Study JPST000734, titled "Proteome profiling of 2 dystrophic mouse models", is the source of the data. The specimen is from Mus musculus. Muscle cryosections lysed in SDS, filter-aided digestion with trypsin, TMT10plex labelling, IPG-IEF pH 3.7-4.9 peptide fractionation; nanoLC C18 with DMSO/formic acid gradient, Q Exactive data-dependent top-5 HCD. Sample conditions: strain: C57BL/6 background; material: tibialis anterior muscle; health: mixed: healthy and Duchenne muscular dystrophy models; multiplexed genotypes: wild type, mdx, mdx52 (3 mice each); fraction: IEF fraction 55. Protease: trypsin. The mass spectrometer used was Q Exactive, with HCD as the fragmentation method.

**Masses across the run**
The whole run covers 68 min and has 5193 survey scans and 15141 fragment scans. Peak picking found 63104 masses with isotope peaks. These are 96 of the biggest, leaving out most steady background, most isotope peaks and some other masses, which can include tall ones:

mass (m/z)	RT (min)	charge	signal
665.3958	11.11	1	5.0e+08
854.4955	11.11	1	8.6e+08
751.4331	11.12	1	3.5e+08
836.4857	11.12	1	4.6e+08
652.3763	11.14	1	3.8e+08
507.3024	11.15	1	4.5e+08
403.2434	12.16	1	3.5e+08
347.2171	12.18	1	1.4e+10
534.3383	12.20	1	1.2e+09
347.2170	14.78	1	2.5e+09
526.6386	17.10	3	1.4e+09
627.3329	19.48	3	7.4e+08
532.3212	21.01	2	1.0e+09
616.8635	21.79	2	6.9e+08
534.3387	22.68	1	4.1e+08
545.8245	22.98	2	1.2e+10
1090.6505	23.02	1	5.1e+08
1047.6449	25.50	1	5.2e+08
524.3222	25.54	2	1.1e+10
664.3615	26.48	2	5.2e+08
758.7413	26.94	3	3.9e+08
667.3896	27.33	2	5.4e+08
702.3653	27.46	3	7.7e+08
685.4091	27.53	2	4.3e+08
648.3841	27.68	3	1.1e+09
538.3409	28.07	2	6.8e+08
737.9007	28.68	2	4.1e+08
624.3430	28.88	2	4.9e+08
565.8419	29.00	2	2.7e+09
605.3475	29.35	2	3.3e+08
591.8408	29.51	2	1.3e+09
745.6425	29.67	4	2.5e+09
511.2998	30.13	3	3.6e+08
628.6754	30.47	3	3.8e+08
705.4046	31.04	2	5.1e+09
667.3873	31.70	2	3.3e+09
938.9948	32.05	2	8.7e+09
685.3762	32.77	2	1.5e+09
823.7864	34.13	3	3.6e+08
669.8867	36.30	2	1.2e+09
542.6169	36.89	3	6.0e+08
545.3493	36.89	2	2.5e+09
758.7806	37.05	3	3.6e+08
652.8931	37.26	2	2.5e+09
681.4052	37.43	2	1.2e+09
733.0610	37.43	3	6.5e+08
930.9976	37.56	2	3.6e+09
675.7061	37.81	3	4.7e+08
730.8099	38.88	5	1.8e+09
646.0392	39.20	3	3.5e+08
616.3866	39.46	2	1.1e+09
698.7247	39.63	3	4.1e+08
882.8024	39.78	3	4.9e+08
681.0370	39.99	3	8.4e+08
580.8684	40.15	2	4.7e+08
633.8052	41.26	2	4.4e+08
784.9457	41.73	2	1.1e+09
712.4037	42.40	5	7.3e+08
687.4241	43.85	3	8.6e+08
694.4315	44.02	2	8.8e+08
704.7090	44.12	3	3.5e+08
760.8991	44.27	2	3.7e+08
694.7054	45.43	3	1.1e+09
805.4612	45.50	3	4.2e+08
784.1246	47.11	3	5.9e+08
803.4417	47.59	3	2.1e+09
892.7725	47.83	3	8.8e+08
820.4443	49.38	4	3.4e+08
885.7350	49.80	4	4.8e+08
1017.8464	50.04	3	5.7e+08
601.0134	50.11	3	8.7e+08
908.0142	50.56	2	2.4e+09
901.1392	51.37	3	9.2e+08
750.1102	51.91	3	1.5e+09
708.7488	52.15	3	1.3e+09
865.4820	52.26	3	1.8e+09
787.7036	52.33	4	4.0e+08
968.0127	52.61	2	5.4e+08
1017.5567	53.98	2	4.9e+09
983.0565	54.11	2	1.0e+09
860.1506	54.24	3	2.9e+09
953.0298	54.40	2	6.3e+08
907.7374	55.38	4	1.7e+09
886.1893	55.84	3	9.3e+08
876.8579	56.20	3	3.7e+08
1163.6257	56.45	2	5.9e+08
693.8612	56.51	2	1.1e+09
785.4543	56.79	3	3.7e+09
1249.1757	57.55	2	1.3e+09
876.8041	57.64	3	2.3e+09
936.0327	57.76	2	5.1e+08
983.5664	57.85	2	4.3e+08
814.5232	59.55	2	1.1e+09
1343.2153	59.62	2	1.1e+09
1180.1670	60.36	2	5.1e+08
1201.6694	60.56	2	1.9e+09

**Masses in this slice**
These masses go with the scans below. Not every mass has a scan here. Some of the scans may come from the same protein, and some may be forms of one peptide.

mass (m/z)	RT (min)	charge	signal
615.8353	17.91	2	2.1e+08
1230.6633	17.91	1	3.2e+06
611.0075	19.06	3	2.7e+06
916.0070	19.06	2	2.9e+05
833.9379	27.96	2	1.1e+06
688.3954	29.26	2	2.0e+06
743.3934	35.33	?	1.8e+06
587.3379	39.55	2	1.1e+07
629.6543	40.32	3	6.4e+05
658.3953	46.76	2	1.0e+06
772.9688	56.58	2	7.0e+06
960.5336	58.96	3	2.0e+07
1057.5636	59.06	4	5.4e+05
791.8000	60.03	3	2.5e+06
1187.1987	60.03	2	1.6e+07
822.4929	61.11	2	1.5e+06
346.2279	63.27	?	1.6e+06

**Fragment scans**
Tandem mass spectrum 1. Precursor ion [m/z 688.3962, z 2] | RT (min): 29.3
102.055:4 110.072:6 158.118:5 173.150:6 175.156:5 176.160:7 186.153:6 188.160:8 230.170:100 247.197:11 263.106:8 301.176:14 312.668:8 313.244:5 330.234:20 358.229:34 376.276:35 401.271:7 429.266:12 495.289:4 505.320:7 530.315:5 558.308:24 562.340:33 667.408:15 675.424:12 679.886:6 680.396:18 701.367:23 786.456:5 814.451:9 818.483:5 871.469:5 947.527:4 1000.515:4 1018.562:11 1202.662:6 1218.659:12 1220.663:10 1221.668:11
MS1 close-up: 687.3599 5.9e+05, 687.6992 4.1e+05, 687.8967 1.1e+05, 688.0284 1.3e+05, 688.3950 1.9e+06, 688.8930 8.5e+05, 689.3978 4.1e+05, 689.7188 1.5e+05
Peak assignments: 102.055 Imm-E, 230.170 cleaved tag, 330.234 a1, 358.229 b1, 376.276 y1, 401.271 a2, 429.266 b2, 505.320 y2, 530.315 a3, 558.308 b3, 562.340 y3, 675.424 y4, 679.886 p-NH3++, 701.367 b4, 786.456 a5, 814.451 b5, 818.483 y5, 871.469 b6, 947.527 y6, 1000.515 b7, 1018.562 y7
Best candidate: [TMT6plex]-QAEE[Methyl]IGEK[TMT6plex]
Confidence: very likely, 90%
Not ruled out: none found
Source protein: Plectin (Plec, Q9QXS1)

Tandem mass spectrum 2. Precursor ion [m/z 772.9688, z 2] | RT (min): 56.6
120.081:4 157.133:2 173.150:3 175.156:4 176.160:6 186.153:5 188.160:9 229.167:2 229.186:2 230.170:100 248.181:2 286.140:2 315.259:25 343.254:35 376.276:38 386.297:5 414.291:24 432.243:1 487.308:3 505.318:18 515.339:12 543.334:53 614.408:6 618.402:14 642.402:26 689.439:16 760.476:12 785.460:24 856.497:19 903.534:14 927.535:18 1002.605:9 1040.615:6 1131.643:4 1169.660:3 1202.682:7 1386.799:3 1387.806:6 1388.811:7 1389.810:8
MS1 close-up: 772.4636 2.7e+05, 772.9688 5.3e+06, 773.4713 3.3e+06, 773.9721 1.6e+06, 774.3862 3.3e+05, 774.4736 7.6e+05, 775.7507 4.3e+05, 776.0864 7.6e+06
Peak assignments: 230.170 cleaved tag, 286.140 internal E[Methyl]AA, 315.259 a1, 343.254 b1, 376.276 y1, 386.297 a2, 414.291 b2, 487.308 y2-H2O, 505.318 y2, 515.339 a3, 543.334 b3, 614.408 a4, 618.402 y3, 642.402 b4, 689.439 y4, 760.476 y5, 785.460 b5, 856.497 b6, 903.534 y6, 927.535 b7, 1002.605 y7, 1040.615 b8, 1131.643 y8, 1169.660 b9, 1202.682 y9
Best candidate: [TMT6plex]-LAEVE[Methyl]AALEK[TMT6plex]
Confidence: very likely, 90%
Not ruled out: none found
Source protein: Plectin (Plec, Q9QXS1)

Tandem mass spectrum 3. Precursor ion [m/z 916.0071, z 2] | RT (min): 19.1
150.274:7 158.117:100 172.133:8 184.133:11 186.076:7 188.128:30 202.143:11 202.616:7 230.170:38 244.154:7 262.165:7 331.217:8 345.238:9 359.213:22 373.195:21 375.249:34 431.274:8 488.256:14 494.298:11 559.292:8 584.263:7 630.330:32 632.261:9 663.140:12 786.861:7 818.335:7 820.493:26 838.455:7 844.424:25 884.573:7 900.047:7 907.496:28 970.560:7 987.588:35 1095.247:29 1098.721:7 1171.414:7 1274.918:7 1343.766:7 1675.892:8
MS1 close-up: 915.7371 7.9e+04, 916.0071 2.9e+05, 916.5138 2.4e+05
Peak assignments: 230.170 cleaved tag, 331.217 a1, 359.213 b1, 488.256 b2, 494.298 y6++, 559.292 b3, 630.330 b4, 844.424 b6, 907.496 p-NH3++, 970.560 y6-NH3, 987.588 y6, 1343.766 y10
Best candidate: [TMT6plex]-EEAAVDAQQQK[TMT6plex]R
Confidence: very likely, 90%
Not ruled out: none found
Source protein: Plectin (Plec, Q9QXS1)

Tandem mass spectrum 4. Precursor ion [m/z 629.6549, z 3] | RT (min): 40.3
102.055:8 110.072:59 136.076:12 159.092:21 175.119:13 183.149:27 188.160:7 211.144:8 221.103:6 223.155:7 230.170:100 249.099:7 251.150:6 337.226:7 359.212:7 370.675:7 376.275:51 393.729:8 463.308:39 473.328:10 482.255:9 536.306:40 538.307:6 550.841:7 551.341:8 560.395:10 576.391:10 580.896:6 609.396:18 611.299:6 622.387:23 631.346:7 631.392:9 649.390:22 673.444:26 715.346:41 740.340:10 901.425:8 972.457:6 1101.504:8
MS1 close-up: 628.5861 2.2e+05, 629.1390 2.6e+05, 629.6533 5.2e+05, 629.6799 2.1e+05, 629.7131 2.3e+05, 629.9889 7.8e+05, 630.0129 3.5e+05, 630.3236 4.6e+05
Peak assignments: 102.055 Imm-E, 110.072 Imm-H, 159.092 Imm-W, 230.170 cleaved tag, 359.212 b1, 376.275 y1, 393.729 y4++, 536.306 y2, 649.390 y3, 715.346 b5, 901.425 b6, 972.457 b7, 1101.504 b8
Best candidate: [TMT6plex]-EGPSDWAEHLC[Carbamidomethyl]K[TMT6plex]
Confidence: near certain, 99%
Not ruled out: none found
Source protein: Smoothelin-like protein 1 (Smtnl1, Q99LM3)

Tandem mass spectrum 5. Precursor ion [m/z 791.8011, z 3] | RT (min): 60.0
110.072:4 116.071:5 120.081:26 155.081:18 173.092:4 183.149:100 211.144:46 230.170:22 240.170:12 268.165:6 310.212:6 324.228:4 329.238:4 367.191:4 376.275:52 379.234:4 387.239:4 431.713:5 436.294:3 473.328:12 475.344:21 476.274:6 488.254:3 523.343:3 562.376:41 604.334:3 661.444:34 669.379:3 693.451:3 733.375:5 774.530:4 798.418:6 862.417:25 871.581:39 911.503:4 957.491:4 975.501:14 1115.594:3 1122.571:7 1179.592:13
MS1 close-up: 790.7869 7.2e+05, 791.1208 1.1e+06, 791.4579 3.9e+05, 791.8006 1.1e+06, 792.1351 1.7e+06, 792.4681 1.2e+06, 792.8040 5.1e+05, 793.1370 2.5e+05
Peak assignments: 120.081 Imm-F, 155.081 internal GP, 183.149 internal PI-CO, 211.144 internal PI, 230.170 cleaved tag, 268.165 internal GPI, 310.212 internal PIV, 324.228 internal PIL, 329.238 b1, 376.275 y1, 436.294 y6++, 475.344 y2, 476.274 b2, 562.376 y3, 604.334 b3, 661.444 y4, 669.379 b4-CH4SO, 733.375 b4, 774.530 y5, 798.418 b5-CH4SO, 862.417 b5, 871.581 y6, 911.503 b6-CH4SO, 957.491 b6-H2O, 975.501 b6, 1115.594 b8-CH4SO, 1122.571 b7, 1179.592 b8
Best candidate: [TMT6plex]-VM[Oxidation]QEEIFGPILPIVSVK[TMT6plex]
Confidence: near certain, 99%
Not ruled out: none found
Source protein: Aldehyde dehydrogenase family 3 member A2 (Aldh3a2, P47740)

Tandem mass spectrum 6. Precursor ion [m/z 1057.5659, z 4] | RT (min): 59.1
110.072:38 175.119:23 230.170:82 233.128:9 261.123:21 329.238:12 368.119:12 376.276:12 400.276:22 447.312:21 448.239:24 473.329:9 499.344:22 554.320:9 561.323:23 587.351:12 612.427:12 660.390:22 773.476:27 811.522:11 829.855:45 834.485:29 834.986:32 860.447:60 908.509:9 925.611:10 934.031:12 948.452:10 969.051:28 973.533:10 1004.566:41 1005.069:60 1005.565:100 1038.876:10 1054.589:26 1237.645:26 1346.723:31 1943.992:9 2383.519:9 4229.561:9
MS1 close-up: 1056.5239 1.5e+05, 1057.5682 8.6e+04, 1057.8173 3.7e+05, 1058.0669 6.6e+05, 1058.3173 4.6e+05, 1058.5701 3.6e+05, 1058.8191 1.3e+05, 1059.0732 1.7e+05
Peak assignments: 110.072 Imm-H, 175.119 y1, 230.170 cleaved tag, 329.238 b1, 368.119 internal HDD, 400.276 b2, 499.344 b3, 612.427 b4, 811.522 b6, 834.485 b14++, 834.986 b14++ iso1, 860.447 y8, 969.051 b17++, 973.533 y9, 1004.566 b18++, 1005.069 b18++ iso1, 1005.565 b18++ iso2, 1346.723 y12
Best candidate: [TMT6plex]-VAVLQALASTVNRDPTAAPYVFHDDPYLIPTSALESR
Confidence: very likely, 90%
Not ruled out: none found
Source protein: Small ribosomal subunit protein mS39 (Ptcd3, Q14C51)

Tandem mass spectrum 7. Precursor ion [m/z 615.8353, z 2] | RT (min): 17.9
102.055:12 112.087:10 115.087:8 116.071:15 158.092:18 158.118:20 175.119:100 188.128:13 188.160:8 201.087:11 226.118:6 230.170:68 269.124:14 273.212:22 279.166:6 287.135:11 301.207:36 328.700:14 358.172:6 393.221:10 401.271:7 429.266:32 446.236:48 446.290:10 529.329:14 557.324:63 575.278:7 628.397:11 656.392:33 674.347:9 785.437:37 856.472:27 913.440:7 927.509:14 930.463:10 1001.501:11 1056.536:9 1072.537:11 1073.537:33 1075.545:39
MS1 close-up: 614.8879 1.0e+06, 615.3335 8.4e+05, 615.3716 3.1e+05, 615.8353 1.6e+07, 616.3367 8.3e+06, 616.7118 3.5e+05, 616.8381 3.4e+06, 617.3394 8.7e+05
Peak assignments: 102.055 Imm-E, 112.087 Imm-R-NH3, 158.092 y1-NH3, 175.119 y1, 201.087 internal EA, 230.170 cleaved tag, 273.212 a1, 287.135 y2-NH3, 301.207 b1, 358.172 y3-NH3, 401.271 a2, 429.266 b2, 446.236 y4, 529.329 a3, 557.324 b3, 575.278 y5, 628.397 a4, 656.392 b4, 674.347 y6, 785.437 b5, 856.472 b6, 913.440 y8-NH3, 927.509 b7, 930.463 y8
Best candidate: [TMT6plex]-AQQVEAAER
Confidence: near certain, 99%
Not ruled out: none found
Source protein: Plectin (Plec, Q9QXS1)

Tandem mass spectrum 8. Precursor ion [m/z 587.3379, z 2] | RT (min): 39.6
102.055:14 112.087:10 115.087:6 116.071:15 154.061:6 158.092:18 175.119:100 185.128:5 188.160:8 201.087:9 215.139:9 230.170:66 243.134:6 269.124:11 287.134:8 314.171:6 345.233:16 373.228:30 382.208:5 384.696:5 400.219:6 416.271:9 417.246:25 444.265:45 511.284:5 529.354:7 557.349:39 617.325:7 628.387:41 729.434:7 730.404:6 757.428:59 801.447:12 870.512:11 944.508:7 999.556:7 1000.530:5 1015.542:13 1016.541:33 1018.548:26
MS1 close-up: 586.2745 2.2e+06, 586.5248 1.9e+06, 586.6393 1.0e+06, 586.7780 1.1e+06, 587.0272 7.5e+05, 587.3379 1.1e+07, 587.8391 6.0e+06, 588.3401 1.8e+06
Peak assignments: 102.055 Imm-E, 112.087 Imm-R-NH3, 158.092 y1-NH3, 175.119 y1, 185.128 internal AI, 201.087 internal AE, 215.139 internal EL-CO, 230.170 cleaved tag, 243.134 internal EL, 287.134 y2-NH3, 314.171 internal IAE, 345.233 a1, 373.228 b1, 400.219 y3-NH3, 416.271 a2, 417.246 y3, 444.265 b2, 529.354 a3, 557.349 b3, 617.325 y5, 628.387 b4, 729.434 a5, 730.404 y6, 757.428 b5, 801.447 y7, 870.512 b6, 999.556 b7
Best candidate: [TMT6plex]-E[Methyl]AIAELER
Confidence: very likely, 90%
Not ruled out: none found
Source protein: Plectin (Plec, Q9QXS1)

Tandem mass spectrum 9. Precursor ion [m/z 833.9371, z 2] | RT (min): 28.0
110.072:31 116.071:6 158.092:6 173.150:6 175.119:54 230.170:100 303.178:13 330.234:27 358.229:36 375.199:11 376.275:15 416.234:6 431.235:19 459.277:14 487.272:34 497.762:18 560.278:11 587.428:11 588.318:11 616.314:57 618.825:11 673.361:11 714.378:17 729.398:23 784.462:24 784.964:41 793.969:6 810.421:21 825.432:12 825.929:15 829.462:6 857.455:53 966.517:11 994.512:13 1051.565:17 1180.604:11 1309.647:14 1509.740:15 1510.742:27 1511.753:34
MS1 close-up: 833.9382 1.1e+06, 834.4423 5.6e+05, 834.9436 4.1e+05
Peak assignments: 110.072 Imm-H, 158.092 y1-NH3, 175.119 y1, 230.170 cleaved tag, 303.178 y2, 330.234 a1, 358.229 b1, 431.235 y3, 459.277 a2, 487.272 b2, 497.762 b6++, 560.278 y4, 588.318 a3, 616.314 b3, 618.825 b8++, 673.361 y5, 729.398 b4, 810.421 y6, 825.432 p-NH3++, 825.929 p-NH3++ iso1, 829.462 a5, 857.455 b5, 966.517 a6, 994.512 b6, 1051.565 y8, 1180.604 y9, 1309.647 y10
Best candidate: [TMT6plex]-QEELQHLEQQR
Confidence: near certain, 99%
Not ruled out: none found
Source protein: Plectin (Plec, Q9QXS1)

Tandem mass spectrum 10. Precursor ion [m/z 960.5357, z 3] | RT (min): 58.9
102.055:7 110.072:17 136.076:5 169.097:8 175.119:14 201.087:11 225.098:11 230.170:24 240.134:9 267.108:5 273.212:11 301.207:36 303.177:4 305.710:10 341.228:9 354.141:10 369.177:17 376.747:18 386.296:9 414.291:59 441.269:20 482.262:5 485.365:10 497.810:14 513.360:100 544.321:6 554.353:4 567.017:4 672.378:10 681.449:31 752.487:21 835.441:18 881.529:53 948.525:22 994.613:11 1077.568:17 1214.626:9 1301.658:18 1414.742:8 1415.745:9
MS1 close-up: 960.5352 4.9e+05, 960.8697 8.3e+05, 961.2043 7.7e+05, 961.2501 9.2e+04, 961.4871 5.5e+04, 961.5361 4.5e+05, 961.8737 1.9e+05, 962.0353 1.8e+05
Peak assignments: 102.055 Imm-E, 110.072 Imm-H, 136.076 Imm-Y, 169.097 internal PA, 175.119 y1, 201.087 internal AE, 225.098 internal SH, 230.170 cleaved tag, 240.134 internal PAA, 267.108 internal HE, 273.212 a1, 301.207 b1, 303.177 y2, 354.141 internal SHE, 369.177 internal PAAE, 386.296 a2, 414.291 b2, 482.262 internal PAAEL, 485.365 a3, 513.360 b3, 544.321 y4, 672.378 y5, 681.449 b5, 752.487 b6, 835.441 y6, 881.529 b7, 948.525 y7, 994.613 b8, 1077.568 y8, 1214.626 y9, 1301.658 y10, 1414.742 y11, 1415.745 y11 iso1
Best candidate: [TMT6plex]-ALVPAAELLDSGVISHELYQQLQR
Confidence: near certain, 99%
Not ruled out: none found
Source protein: Plectin (Plec, Q9QXS1)

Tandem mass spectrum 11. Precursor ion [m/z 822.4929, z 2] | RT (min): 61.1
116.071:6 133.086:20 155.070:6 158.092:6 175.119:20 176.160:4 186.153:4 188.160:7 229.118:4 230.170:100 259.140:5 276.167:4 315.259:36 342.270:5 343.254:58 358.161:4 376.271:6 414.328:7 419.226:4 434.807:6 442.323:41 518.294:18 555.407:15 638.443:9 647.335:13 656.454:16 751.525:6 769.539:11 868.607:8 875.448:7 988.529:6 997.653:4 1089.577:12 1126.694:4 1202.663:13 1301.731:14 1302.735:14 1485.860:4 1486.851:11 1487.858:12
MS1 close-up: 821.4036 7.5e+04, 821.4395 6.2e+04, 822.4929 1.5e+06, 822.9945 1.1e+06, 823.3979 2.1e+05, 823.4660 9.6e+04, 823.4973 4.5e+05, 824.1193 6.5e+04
Peak assignments: 158.092 y1-NH3, 175.119 y1, 229.118 internal VE, 230.170 cleaved tag, 259.140 y2-NH3, 276.167 y2, 315.259 a1, 343.254 b1, 358.161 internal VEE, 414.328 a2, 419.226 y3, 442.323 b2, 518.294 y4, 555.407 b3, 638.443 b4-H2O, 647.335 y5, 656.454 b4, 751.525 b5-H2O, 769.539 b5, 868.607 b6, 875.448 y7, 988.529 y8, 997.653 b7, 1089.577 y9, 1126.694 b8, 1202.663 y10, 1301.731 y11, 1302.735 y11 iso1
Best candidate: [TMT6plex]-IVITIVEEVE[Methyl]TR
Confidence: very likely, 90%
Not ruled out: none found
Source protein: Plectin (Plec, Q9QXS1)

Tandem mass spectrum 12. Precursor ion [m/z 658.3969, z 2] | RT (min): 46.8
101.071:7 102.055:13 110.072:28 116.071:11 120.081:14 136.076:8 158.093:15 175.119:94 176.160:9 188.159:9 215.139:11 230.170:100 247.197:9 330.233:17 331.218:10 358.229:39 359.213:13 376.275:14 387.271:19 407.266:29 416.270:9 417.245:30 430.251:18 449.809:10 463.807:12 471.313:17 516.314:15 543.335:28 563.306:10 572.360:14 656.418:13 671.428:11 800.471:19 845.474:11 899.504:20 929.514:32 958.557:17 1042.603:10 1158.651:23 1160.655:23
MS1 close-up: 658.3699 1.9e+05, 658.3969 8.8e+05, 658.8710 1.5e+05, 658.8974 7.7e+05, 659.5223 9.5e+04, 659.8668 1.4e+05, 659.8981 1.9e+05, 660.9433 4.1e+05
Peak assignments: 101.071 Imm-Q, 102.055 Imm-E, 158.093 y1-NH3, 175.119 y1, 215.139 internal IT, 230.170 cleaved tag, 330.233 a1, 358.229 b1, 387.271 y3, 471.313 b2, 516.314 y4, 572.360 b3, 671.428 b4, 800.471 b5, 845.474 y7, 929.514 b6, 958.557 y8, 1042.603 b7
Best candidate: [TMT6plex]-QITVEELVR
Confidence: very likely, 90%
Not ruled out: none found
Source protein: Plectin (Plec, Q9QXS1)

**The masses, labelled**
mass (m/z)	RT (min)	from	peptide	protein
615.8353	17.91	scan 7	[TMT6plex]-AQQVEAAER	Plec
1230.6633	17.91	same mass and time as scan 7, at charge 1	[TMT6plex]-AQQVEAAER	Plec
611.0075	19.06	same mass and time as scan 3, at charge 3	[TMT6plex]-EEAAVDAQQQK[TMT6plex]R	Plec
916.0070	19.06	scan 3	[TMT6plex]-EEAAVDAQQQK[TMT6plex]R	Plec
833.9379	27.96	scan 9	[TMT6plex]-QEELQHLEQQR	Plec
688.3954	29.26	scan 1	[TMT6plex]-QAEE[Methyl]IGEK[TMT6plex]	Plec
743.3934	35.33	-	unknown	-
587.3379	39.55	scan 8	[TMT6plex]-E[Methyl]AIAELER	Plec
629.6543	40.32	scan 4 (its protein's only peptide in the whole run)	[TMT6plex]-EGPSDWAEHLC[Carbamidomethyl]K[TMT6plex]	Smtnl1 (rests on one peptide)
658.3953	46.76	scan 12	[TMT6plex]-QITVEELVR	Plec
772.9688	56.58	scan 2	[TMT6plex]-LAEVE[Methyl]AALEK[TMT6plex]	Plec
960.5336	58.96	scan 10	[TMT6plex]-ALVPAAELLDSGVISHELYQQLQR	Plec
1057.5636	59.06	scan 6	[TMT6plex]-VAVLQALASTVNRDPTAAPYVFHDDPYLIPTSALESR	Ptcd3
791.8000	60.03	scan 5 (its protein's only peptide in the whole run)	[TMT6plex]-VM[Oxidation]QEEIFGPILPIVSVK[TMT6plex]	Aldh3a2 (rests on one peptide)
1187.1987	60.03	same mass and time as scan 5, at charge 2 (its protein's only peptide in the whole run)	[TMT6plex]-VM[Oxidation]QEEIFGPILPIVSVK[TMT6plex]	Aldh3a2 (rests on one peptide)
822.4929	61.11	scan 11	[TMT6plex]-IVITIVEEVE[Methyl]TR	Plec
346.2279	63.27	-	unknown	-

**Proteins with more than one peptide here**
- Scans 1, 2, 3, 7, 8, 9, 10, 11 and 12: 9 peptides of Plectin (Plec, Q9QXS1). These scans cover residues 1507-1516, 1550-1561, 1582-1590, 2554-2561, 2595-2602, 2715-2725, 3123-3146, 3431-3442 and 4035-4043 of its 4691 residues.